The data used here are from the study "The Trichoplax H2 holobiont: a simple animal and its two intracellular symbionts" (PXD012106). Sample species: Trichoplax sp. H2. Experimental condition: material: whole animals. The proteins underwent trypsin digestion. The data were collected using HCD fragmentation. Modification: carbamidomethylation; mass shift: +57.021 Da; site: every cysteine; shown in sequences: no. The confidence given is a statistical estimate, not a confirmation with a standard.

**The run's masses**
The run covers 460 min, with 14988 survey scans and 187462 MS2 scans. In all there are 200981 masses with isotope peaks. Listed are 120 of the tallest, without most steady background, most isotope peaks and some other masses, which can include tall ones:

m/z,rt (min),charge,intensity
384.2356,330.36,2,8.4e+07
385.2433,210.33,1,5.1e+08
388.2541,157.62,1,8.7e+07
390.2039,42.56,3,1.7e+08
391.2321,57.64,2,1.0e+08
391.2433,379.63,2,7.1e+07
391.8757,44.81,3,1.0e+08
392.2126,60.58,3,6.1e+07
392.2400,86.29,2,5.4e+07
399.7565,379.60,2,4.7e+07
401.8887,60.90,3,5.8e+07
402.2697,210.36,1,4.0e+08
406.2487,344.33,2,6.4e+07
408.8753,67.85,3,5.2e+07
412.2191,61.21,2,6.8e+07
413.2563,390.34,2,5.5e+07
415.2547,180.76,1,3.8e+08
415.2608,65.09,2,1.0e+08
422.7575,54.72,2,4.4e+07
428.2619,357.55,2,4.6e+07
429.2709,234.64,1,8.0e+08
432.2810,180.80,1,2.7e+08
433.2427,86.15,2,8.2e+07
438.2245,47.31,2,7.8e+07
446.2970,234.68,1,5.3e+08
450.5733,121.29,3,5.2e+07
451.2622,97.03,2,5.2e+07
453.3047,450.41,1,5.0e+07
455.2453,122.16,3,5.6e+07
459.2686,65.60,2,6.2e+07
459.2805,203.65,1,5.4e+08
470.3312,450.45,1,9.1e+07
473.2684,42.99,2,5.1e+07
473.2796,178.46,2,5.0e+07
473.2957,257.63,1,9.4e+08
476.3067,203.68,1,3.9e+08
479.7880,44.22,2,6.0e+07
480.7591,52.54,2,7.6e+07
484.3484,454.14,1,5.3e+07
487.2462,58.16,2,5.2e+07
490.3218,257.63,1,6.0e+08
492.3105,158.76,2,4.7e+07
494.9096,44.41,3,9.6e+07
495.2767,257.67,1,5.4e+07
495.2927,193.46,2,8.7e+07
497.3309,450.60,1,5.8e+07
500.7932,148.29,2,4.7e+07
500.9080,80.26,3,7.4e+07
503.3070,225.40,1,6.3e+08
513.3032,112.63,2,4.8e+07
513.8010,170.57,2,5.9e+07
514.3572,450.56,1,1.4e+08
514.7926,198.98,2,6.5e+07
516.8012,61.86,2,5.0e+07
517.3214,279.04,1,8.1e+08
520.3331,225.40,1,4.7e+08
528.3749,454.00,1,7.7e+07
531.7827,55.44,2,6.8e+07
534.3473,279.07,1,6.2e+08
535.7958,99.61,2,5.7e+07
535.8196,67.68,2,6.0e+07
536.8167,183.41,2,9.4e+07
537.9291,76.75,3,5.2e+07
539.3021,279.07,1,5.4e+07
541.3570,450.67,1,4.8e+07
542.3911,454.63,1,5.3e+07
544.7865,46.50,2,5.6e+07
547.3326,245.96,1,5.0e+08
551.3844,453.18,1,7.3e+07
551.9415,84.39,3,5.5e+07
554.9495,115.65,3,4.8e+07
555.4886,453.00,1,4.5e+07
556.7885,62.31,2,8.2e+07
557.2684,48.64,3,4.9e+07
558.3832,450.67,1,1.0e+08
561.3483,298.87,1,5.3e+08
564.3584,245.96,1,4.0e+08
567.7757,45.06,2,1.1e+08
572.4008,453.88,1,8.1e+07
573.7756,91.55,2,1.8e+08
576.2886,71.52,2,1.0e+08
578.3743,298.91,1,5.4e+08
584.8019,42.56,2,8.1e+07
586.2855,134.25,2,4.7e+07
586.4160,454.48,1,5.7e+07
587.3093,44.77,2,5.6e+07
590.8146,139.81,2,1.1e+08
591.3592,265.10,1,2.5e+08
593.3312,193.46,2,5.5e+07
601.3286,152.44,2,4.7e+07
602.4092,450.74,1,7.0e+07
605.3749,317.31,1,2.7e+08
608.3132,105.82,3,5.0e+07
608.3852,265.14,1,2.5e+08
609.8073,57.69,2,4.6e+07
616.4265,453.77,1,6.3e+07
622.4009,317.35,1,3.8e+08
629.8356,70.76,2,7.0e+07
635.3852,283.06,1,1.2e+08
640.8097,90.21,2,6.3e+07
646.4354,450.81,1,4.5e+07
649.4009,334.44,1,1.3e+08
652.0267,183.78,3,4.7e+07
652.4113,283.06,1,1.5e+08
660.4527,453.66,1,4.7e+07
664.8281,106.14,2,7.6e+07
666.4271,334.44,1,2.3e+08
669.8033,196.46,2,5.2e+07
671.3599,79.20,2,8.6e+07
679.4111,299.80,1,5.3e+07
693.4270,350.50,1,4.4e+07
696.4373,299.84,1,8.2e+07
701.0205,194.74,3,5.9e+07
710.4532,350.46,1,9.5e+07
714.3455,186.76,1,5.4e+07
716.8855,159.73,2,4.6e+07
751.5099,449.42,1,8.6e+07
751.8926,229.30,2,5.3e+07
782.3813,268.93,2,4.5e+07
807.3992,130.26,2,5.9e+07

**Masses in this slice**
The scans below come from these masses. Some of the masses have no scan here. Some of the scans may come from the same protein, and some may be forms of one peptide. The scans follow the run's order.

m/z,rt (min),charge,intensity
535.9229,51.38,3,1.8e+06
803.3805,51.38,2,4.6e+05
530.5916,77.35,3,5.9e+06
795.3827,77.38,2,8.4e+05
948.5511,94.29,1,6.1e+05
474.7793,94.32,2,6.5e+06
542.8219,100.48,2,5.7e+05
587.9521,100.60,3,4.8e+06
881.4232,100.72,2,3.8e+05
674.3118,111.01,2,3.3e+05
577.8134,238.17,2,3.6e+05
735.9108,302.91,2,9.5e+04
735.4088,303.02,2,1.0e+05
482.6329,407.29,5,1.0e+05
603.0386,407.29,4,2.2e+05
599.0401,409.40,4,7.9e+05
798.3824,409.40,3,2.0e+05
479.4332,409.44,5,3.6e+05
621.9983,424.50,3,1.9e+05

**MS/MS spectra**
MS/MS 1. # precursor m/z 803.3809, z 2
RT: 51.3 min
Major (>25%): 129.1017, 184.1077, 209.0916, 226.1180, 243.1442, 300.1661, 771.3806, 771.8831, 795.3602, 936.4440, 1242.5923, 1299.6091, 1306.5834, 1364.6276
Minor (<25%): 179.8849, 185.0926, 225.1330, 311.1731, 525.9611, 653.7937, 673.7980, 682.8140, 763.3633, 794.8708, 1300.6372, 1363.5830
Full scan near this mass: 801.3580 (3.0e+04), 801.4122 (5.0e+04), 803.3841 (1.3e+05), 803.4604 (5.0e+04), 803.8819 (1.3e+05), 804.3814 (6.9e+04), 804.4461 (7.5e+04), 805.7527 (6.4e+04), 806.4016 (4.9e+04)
Best hit: NKGPSGEPSISEM(ox)TR, 0.60
From: Alkaline phosphatase (TRIADDRAFT_22012, B3RR73, Trichoplax adhaerens), if the peptide is right
Ions assigned:
mz,ion
225.1330,b2-H2O
226.1180,b2-NH3
243.1442,b2
300.1661,b3
653.7937,y12++
673.7980,y13-NH3++
771.3806,parent-CH4SO++
771.8831,parent-CH4SO++ iso1
794.8708,parent-NH3++
936.4440,y8
1242.5923,y12-CH4SO
1299.6091,y13-CH4SO
1306.5834,y12

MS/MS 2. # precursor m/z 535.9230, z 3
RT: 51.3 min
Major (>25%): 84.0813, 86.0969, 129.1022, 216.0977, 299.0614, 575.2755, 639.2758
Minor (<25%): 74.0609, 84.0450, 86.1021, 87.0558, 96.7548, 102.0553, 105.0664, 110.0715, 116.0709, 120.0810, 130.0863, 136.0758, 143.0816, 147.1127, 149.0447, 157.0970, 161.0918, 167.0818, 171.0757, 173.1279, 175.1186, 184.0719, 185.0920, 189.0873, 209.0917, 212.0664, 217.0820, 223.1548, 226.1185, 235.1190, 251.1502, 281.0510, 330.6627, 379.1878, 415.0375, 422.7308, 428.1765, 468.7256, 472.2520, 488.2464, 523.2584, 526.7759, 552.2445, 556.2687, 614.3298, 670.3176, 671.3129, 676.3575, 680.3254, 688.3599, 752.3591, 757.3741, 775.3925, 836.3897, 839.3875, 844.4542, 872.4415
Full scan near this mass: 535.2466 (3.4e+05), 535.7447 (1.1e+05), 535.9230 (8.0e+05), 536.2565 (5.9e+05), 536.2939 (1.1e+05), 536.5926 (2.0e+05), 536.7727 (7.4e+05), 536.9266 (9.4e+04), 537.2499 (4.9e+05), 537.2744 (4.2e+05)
Best hit: NKGPSGEPSISEM(ox)TR, 0.90
From: Alkaline phosphatase (TRIADDRAFT_22012, B3RR73, Trichoplax adhaerens)
Ions assigned:
mz,ion
74.0609,imm(T)
84.0450,imm(E-H2O)
84.0813,imm(K-NH3)
86.0969,imm(L/I)
87.0558,a1
102.0553,imm(E)
175.1186,y1
226.1185,b2-NH3
468.7256,y8++
488.2464,y4-CH4SO
523.2584,b6-H2O
552.2445,y4
575.2755,y5-CH4SO
639.2758,y5
670.3176,b7
688.3599,y6-CH4SO
752.3591,y6
775.3925,y7-CH4SO
836.3897,b9-H2O
839.3875,y7
872.4415,y8-CH4SO

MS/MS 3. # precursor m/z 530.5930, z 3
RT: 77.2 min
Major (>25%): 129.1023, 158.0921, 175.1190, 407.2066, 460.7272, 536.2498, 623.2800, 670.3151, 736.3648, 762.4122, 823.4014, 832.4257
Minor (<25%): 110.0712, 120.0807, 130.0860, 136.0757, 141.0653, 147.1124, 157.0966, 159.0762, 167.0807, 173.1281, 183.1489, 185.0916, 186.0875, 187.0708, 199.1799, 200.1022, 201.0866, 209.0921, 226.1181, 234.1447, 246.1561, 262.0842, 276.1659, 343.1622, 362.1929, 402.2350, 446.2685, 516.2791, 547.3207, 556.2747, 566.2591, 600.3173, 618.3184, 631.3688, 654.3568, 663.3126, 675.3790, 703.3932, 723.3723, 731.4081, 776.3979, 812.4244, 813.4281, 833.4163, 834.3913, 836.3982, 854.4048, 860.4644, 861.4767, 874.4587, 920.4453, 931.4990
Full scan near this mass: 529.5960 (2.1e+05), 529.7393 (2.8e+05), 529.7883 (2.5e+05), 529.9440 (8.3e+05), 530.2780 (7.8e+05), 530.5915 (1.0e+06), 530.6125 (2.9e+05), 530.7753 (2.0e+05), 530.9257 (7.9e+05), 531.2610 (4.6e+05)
Relative to scan 2, this peptide measures about 15.99 Da lighter. The peaks in common include scan 2's b7 and y1. Shifted by that mass, divided by the ion's charge: scan 2's y4 to 536.2498, y5 to 623.2800, y6 to 736.3648, y7 to 823.4014, y8++ to 460.7272.
Best hit: NKGPSGEPSISEMTR, 0.98
From: Alkaline phosphatase (TRIADDRAFT_22012, B3RR73, Trichoplax adhaerens)
Ions assigned:
mz,ion
158.0921,y1-NH3
175.1190,y1
226.1181,b2-NH3
276.1659,y2
407.2066,y3
460.7272,y8++
536.2498,y4
623.2800,y5
670.3151,b7
736.3648,y6
823.4014,y7
854.4048,b9
920.4453,y8
Another precursor seems to contribute: RPISAESAIM(ox)NPASK/3 at m/z 529.94, with y1 147.1124, y2 234.1447, y4 402.2350, y5 516.2791, b6 654.3568, y6 663.3126, y7 776.3979, b8 812.4244

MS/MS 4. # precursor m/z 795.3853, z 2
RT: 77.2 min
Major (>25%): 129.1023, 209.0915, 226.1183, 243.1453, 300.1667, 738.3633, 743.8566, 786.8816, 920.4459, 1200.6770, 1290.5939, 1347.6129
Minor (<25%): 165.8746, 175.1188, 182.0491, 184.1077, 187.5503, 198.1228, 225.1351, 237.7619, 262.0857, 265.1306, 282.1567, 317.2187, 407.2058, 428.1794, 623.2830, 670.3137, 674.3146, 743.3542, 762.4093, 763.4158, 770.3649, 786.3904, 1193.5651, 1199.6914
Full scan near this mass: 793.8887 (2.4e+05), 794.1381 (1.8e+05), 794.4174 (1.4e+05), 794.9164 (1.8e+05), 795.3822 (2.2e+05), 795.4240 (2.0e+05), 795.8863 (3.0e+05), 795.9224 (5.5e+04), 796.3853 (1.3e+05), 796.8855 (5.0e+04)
Same neutral mass as scan 3, in a different charge state and at about the same time. Shared peaks include scan 3's b7, y1, y3, y5 and y8.
Best hit: NKGPSGEPSISEMTR, 0.99
From: Alkaline phosphatase (TRIADDRAFT_22012, B3RR73, Trichoplax adhaerens)
Ions assigned:
mz,ion
175.1188,y1
225.1351,b2-H2O
226.1183,b2-NH3
243.1453,b2
282.1567,b3-H2O
300.1667,b3
407.2058,y3
623.2830,y5
670.3137,b7
674.3146,y13++
738.3633,y14++
786.3904,parent-H2O++
786.8816,parent-NH3++
920.4459,y8
1193.5651,y11
1290.5939,y12
1347.6129,y13

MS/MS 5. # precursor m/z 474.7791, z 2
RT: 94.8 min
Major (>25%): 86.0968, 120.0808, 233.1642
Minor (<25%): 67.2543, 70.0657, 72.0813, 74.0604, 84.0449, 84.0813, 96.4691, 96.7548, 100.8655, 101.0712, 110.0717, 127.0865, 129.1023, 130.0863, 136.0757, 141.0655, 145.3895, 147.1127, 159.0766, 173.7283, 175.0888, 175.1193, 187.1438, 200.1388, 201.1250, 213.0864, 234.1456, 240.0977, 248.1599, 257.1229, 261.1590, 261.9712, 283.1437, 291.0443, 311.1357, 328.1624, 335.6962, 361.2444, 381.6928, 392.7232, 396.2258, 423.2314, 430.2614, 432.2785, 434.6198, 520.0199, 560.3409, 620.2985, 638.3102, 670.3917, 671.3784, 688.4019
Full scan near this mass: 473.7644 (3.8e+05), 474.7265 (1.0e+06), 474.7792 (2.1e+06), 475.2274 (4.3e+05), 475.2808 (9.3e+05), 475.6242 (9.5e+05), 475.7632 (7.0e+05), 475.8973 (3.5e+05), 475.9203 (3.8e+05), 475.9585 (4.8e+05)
Best hit: FLQQAITK, 0.99
From: Alkaline phosphatase (TRIADDRAFT_22012, B3RR73, Trichoplax adhaerens)
Ions assigned:
mz,ion
74.0604,imm(T)
84.0449,imm(Q-NH3)
84.0813,imm(K-NH3)
86.0968,imm(L/I)
101.0712,imm(Q)
120.0808,imm(F)
129.1023,y1-H2O
130.0863,y1-NH3
147.1127,y1
233.1642,a2
248.1599,y2
257.1229,QQ internal
261.1590,b2
328.1624,QQA internal
335.6962,y6-H2O++
361.2444,y3
432.2785,y4
560.3409,y5
670.3917,y6-H2O
671.3784,y6-NH3
688.4019,y6

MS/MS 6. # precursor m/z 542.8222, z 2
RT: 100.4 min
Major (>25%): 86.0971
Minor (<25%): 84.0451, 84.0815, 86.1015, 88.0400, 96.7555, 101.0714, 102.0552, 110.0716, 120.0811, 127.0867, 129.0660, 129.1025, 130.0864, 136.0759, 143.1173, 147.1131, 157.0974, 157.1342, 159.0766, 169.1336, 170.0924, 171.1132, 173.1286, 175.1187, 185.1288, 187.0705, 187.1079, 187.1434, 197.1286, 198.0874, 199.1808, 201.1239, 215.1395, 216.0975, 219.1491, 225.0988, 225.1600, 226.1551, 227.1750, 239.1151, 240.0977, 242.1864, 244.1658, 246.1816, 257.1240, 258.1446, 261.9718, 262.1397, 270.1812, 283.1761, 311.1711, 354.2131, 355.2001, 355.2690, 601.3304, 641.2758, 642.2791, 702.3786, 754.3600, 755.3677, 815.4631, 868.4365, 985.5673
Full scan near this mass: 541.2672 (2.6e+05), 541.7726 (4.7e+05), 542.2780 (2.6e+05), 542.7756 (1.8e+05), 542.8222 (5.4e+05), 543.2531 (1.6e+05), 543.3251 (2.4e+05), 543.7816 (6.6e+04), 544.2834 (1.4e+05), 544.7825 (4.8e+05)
Best hit: VGLLTTQQPK, 0.99
From: Vacuolar protein sorting-associated protein 33A (TRIADDRAFT_57259, B3RYY4, Trichoplax adhaerens)
Ions assigned:
mz,ion
84.0451,imm(Q-NH3)
84.0815,imm(K-NH3)
86.0971,imm(L/I)
101.0714,imm(Q)
129.1025,a2
130.0864,y1-NH3
143.1173,GL-CO internal
147.1131,y1
157.0974,b2
171.1132,GL internal
187.1434,LT-CO internal
197.1286,LT-H2O internal
199.1808,LL-CO internal
215.1395,LT internal
226.1551,y2-H2O
227.1750,LL internal
242.1864,a3
244.1658,y2
257.1240,QQ internal
270.1812,b3
354.2131,y3-H2O
355.2001,y3-NH3
601.3304,y5
702.3786,y6
815.4631,y7
985.5673,y9

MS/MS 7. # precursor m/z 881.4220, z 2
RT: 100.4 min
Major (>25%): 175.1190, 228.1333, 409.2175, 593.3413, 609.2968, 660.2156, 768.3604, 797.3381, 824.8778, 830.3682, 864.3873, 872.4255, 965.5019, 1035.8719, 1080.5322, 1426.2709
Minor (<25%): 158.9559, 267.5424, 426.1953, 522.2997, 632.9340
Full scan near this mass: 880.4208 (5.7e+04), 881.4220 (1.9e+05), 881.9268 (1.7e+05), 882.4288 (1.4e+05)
Best hit: LNSETHDGTDVAIYAR, 0.99
From: Alkaline phosphatase (TRIADDRAFT_22012, B3RR73, Trichoplax adhaerens)
Ions assigned:
mz,ion
175.1190,y1
228.1333,b2
409.2175,y3
426.1953,b4-H2O
522.2997,y4
593.3413,y5
609.2968,y11++
797.3381,b7
824.8778,y15++
965.5019,y9
1080.5322,y10

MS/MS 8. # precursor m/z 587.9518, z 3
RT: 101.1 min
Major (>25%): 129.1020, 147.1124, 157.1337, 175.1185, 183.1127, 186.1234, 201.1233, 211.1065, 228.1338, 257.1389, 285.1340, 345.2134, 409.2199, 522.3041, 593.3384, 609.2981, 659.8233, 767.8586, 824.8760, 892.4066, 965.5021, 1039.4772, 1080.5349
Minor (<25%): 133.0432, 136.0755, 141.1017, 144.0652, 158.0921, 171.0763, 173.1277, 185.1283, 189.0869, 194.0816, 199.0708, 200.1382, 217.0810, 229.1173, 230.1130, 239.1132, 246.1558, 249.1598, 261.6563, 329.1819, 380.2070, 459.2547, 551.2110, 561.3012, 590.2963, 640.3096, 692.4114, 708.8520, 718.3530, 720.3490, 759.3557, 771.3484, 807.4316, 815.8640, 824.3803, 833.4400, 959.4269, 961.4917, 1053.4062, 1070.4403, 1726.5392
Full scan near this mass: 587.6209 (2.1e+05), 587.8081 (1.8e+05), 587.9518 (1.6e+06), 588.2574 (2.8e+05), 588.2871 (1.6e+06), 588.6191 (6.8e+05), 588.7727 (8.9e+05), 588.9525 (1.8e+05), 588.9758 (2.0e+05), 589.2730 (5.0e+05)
Same neutral mass as scan 7, at another charge. Recurring here: that scan's y1, y3, y4, y5, y9, y10, y11++ and y15++.
Best hit: LNSETHDGTDVAIYAR, 0.99
From: Alkaline phosphatase (TRIADDRAFT_22012, B3RR73, Trichoplax adhaerens)
Ions assigned:
mz,ion
136.0755,imm(Y)
157.1337,AI-CO internal
158.0921,y1-NH3
175.1185,y1
185.1283,AI internal
189.0869,SE-CO internal
199.0708,SE-H2O internal
200.1382,a2
211.1065,b2-NH3
217.0810,SE internal
228.1338,b2
239.1132,TH internal
246.1558,y2
261.6563,y4++
409.2199,y3
522.3041,y4
593.3384,y5
609.2981,y11++
659.8233,y12++
692.4114,y6
759.3557,y14-NH3++
767.8586,y14++
807.4316,y7
815.8640,y15-H2O++
824.8760,y15++
965.5021,y9
1053.4062,b10-NH3
1070.4403,b10
1080.5349,y10

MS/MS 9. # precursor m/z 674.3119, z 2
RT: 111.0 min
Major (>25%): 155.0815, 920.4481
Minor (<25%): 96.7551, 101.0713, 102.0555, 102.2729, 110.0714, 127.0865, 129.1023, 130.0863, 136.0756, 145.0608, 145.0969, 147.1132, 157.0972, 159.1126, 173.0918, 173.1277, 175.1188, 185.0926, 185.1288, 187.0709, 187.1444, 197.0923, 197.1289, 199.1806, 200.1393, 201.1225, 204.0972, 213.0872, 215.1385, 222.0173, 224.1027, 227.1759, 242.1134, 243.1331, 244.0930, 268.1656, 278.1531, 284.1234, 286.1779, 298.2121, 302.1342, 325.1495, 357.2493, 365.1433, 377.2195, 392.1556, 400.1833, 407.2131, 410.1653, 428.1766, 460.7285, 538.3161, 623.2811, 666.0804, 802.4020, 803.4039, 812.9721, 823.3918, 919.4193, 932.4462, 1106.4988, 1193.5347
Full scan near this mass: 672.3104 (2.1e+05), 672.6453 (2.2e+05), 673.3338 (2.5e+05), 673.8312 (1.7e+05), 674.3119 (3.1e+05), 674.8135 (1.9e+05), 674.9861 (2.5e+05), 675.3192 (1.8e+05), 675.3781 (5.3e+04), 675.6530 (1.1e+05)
Compared with scan 4, the neutral mass is about 242.15 Da lighter. Shared peaks include scan 4's y1, y5 and y8. Moved by the same mass: that scan's b7 to 428.1766 (b5 here).
Best hit: GPSGEPSISEMTR, 0.99
From: Alkaline phosphatase (TRIADDRAFT_22012, B3RR73, Trichoplax adhaerens)
Ions assigned:
mz,ion
102.0555,imm(E)
127.0865,a2
145.0608,SG internal
155.0815,b2
157.0972,PS-CO internal
173.1277,SI-CO internal
175.1188,y1
185.0926,PS internal
187.0709,GE internal
201.1225,SI internal
224.1027,b3-H2O
242.1134,b3
284.1234,GEP internal
400.1833,a5
410.1653,b5-H2O
428.1766,b5
460.7285,y8++
623.2811,y5
823.3918,y7
920.4481,y8
1193.5347,y11

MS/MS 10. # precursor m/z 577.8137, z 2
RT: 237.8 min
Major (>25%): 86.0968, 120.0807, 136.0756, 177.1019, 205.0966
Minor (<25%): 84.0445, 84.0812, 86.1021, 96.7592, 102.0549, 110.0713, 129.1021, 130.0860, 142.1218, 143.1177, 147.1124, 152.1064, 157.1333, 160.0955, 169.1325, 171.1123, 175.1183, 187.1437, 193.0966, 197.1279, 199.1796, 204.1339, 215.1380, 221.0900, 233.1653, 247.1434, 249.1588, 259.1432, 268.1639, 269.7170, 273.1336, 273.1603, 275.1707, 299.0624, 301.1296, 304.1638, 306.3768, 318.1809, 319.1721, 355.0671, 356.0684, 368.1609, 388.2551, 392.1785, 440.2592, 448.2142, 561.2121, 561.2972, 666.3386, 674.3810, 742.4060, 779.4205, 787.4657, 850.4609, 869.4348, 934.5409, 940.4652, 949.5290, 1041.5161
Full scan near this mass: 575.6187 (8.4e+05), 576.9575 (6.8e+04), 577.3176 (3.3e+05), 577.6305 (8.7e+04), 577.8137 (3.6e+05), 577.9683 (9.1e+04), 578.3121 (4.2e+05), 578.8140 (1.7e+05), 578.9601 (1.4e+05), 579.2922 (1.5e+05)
Best hit: GYFLLIESGR, 0.99
From: Alkaline phosphatase (TRIADDRAFT_22012, B3RR73, Trichoplax adhaerens)
Ions assigned:
mz,ion
84.0445,imm(E-H2O)
86.0968,imm(L/I)
102.0549,imm(E)
120.0807,imm(F)
136.0756,imm(Y)
175.1183,y1
193.0966,a2
221.0900,b2
319.1721,y3
368.1609,b3
448.2142,y4
561.2972,y5
674.3810,y6
787.4657,y7
934.5409,y8
Another precursor seems to contribute: GFVALYDLAGK/2 at m/z 577.32, with y1 147.1124, y2 204.1339, b2 205.0966, y3 275.1707, b3 304.1638, y4 388.2551, y8 850.4609, y9 949.5290

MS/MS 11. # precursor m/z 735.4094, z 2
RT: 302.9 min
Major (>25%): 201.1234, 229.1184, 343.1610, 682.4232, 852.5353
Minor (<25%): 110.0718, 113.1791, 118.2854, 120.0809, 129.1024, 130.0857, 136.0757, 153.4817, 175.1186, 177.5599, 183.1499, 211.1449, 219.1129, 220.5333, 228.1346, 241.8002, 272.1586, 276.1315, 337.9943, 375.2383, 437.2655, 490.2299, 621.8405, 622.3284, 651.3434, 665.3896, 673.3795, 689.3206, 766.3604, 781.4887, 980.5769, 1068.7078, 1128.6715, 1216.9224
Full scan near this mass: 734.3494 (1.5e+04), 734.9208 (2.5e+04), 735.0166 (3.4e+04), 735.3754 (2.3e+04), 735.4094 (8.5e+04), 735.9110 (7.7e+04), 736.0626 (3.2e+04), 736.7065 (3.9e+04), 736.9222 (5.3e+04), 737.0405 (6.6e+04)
Best hit: DLNFQAVPPILSR, 0.99
From: Vacuolar protein sorting-associated protein 33A (TRIADDRAFT_57259, B3RYY4, Trichoplax adhaerens)
Ions assigned:
mz,ion
120.0809,imm(F)
175.1186,y1
183.1499,PI-CO internal
201.1234,a2
211.1449,PI internal
228.1346,LN internal
229.1184,b2
276.1315,FQ internal
343.1610,b3
375.2383,y3
490.2299,b4
665.3896,y6-NH3
682.4232,y6
689.3206,b6
781.4887,y7
852.5353,y8
980.5769,y9

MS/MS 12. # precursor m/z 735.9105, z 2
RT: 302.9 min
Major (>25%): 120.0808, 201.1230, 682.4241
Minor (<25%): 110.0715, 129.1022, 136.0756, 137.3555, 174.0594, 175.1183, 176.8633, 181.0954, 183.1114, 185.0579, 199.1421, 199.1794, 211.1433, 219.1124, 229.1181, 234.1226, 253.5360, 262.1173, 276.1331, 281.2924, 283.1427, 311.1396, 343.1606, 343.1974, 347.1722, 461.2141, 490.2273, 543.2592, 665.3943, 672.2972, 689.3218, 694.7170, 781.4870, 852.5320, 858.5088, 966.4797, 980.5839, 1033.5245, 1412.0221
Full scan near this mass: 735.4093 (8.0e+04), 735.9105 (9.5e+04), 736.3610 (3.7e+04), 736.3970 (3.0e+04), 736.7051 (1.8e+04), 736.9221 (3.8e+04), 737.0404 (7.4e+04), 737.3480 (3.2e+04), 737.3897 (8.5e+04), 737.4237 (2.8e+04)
Best hit: DLNFQAVPPILSR isolated at M+1, 0.99
From: Vacuolar protein sorting-associated protein 33A (TRIADDRAFT_57259, B3RYY4, Trichoplax adhaerens)
Ions assigned:
mz,ion
120.0808,imm(F)
175.1183,y1
201.1230,a2
211.1433,PI internal
229.1181,b2
234.1226,NF-CO internal
262.1173,NF internal
276.1331,FQ internal
343.1606,b3
347.1722,FQA internal
461.2141,NFQA internal
490.2273,b4
665.3943,y6-NH3
672.2972,b6-NH3
682.4241,y6
689.3218,b6
781.4870,y7
852.5320,y8
980.5839,y9

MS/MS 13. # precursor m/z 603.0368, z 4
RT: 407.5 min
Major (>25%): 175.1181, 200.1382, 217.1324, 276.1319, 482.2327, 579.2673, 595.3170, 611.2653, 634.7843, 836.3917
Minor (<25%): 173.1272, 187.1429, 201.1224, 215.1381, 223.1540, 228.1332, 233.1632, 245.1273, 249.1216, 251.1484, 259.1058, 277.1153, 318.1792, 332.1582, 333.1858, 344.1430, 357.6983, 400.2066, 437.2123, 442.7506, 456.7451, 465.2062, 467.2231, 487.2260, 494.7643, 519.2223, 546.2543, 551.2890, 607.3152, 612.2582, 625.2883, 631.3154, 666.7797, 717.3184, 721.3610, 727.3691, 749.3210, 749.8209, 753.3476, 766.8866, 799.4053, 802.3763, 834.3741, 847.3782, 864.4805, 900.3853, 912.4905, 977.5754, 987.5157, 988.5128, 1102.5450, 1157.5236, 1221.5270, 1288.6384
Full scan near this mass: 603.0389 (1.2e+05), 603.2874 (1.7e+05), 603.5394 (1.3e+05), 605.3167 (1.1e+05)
Best hit: KTDHLFGLFEPSHM(ox)QYESAR, 0.99
From: Alkaline phosphatase (TRIADDRAFT_22012, B3RR73, Trichoplax adhaerens)
Ions assigned:
mz,ion
175.1181,y1
318.1792,LFG internal
333.1858,y3
400.2066,b7++
456.7451,b8++
465.2062,b4-NH3
467.2231,TDHL internal
482.2327,b4
487.2260,y8-CH4SO++
519.2223,y8++
579.2673,y10-CH4SO++
595.3170,b5
611.2653,y10++
625.2883,y5
666.7797,y11-H2O++
717.3184,y12-CH4SO++
749.3210,y12++
749.8209,y12++ iso1
753.3476,y6
799.4053,b7
802.3763,y14-CH4SO++
834.3741,y14++
900.3853,y7
912.4905,b8
1157.5236,y10-CH4SO
1221.5270,y10

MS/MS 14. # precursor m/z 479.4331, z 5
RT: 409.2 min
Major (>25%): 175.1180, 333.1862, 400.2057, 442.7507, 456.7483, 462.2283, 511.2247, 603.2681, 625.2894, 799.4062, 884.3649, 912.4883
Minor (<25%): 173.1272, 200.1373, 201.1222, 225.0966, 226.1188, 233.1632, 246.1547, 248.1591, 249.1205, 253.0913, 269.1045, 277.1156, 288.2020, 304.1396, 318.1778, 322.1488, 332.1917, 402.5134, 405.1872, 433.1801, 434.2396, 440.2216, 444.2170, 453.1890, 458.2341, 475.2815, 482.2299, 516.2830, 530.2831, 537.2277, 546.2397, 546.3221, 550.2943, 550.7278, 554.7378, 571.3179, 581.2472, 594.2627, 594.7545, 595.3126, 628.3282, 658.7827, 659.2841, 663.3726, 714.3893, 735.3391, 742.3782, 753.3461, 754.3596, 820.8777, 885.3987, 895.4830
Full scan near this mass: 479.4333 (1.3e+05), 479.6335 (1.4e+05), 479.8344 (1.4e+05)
Compared with scan 13, the neutral mass is about 15.99 Da lighter. Recurring here: that scan's b7, b7++, b8, b8++, y1, y3, y5 and y6. Shifted by that mass, divided by the ion's charge: scan 13's y8++ to 511.2247, y10++ to 603.2681.
Best hit: KTDHLFGLFEPSHMQYESAR, 0.99
From: Alkaline phosphatase (TRIADDRAFT_22012, B3RR73, Trichoplax adhaerens)
Ions assigned:
mz,ion
175.1180,y1
225.0966,SH internal
246.1547,y2
249.1205,FE-CO internal
253.0913,DH internal
269.1045,HM internal
277.1156,FE internal
304.1396,y5-H2O++
318.1778,LFG internal
322.1488,PSH internal
333.1862,y3
400.2057,b7++
402.5134,y10+++
444.2170,y4-H2O
453.1890,PSHM internal
456.7483,b8++
458.2341,b12+++
462.2283,y4
482.2299,b4
511.2247,y8++
530.2831,b9++
554.7378,y9++
581.2472,PSHMQ internal
594.2627,y10-H2O++
594.7545,y10-NH3++
595.3126,b5
603.2681,y10++
625.2894,y5
658.7827,y11-H2O++
659.2841,y11-NH3++
714.3893,a6
735.3391,y6-H2O
742.3782,b6
753.3461,y6
799.4062,b7
912.4883,b8

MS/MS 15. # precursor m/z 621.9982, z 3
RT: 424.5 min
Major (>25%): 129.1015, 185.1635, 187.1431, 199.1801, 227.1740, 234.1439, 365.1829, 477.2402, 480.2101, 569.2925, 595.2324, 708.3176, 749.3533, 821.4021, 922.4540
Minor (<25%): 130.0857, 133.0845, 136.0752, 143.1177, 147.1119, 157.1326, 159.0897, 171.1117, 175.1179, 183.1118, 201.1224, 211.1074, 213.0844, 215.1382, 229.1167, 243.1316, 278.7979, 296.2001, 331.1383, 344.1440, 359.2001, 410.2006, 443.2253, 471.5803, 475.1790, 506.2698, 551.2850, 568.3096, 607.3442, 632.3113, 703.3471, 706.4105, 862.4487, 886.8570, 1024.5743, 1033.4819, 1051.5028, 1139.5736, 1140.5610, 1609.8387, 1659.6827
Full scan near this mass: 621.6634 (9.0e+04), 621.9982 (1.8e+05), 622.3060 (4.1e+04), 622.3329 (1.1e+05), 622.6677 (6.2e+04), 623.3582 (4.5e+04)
Best hit: LLNGTSLLETLIDDMSK isolated at M+1, 0.98
From: Vacuolar protein sorting-associated protein 33A (TRIADDRAFT_57259, B3RYY4, Trichoplax adhaerens)
Ions assigned:
mz,ion
129.1015,y1-H2O
130.0857,y1-NH3
147.1119,y1
183.1118,SL-H2O internal
187.1431,TL-CO internal
199.1801,a2
201.1224,SL internal
215.1382,TL internal
227.1740,b2
229.1167,ID internal
234.1439,y2
243.1316,LE internal
344.1440,IDD internal
365.1829,y3
475.1790,IDDM internal
480.2101,y4
568.3096,b6-H2O
569.2925,b6-NH3
595.2324,y5
708.3176,y6
821.4021,y7
922.4540,y8
1033.4819,y9-H2O
1051.5028,y9

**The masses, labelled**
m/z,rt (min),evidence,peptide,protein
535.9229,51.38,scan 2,NKGPSGEPSISEM(ox)TR,Alkaline phosphatase (B3RR73)
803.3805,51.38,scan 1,NKGPSGEPSISEM(ox)TR (uncertain),"Alkaline phosphatase (B3RR73), if the peptide is right"
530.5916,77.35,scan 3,NKGPSGEPSISEMTR,Alkaline phosphatase (B3RR73)
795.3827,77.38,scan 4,NKGPSGEPSISEMTR,Alkaline phosphatase (B3RR73)
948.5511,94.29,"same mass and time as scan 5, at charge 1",FLQQAITK,Alkaline phosphatase (B3RR73)
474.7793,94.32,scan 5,FLQQAITK,Alkaline phosphatase (B3RR73)
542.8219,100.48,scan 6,VGLLTTQQPK,Vacuolar protein sorting-associated protein 33A (B3RYY4)
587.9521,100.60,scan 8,LNSETHDGTDVAIYAR,Alkaline phosphatase (B3RR73)
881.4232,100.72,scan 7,LNSETHDGTDVAIYAR,Alkaline phosphatase (B3RR73)
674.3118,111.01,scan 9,GPSGEPSISEMTR,Alkaline phosphatase (B3RR73)
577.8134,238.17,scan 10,GYFLLIESGR,Alkaline phosphatase (B3RR73)
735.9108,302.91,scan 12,DLNFQAVPPILSR isolated at M+1,Vacuolar protein sorting-associated protein 33A (B3RYY4)
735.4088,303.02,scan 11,DLNFQAVPPILSR,Vacuolar protein sorting-associated protein 33A (B3RYY4)
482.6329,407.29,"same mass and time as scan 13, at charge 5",KTDHLFGLFEPSHM(ox)QYESAR,Alkaline phosphatase (B3RR73)
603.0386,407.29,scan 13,KTDHLFGLFEPSHM(ox)QYESAR,Alkaline phosphatase (B3RR73)
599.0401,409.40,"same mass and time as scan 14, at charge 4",KTDHLFGLFEPSHMQYESAR,Alkaline phosphatase (B3RR73)
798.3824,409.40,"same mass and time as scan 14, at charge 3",KTDHLFGLFEPSHMQYESAR,Alkaline phosphatase (B3RR73)
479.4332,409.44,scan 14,KTDHLFGLFEPSHMQYESAR,Alkaline phosphatase (B3RR73)
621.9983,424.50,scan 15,LLNGTSLLETLIDDMSK isolated at M+1,Vacuolar protein sorting-associated protein 33A (B3RYY4)

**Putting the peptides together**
- Scans 2, 3, 4, 5, 7, 8, 9, 10, 13 and 14: 6 peptides of Alkaline phosphatase (TRIADDRAFT_22012, B3RR73, Trichoplax adhaerens). These scans cover residues 241-275, 287-296 and 401-424 of its 486 residues. Scan 1 may belong here too.
- Scans 6, 11, 12 and 15: 3 peptides of Vacuolar protein sorting-associated protein 33A (TRIADDRAFT_57259, B3RYY4, Trichoplax adhaerens). These scans cover residues 312-324, 461-470 and 590-606 of its 612 residues.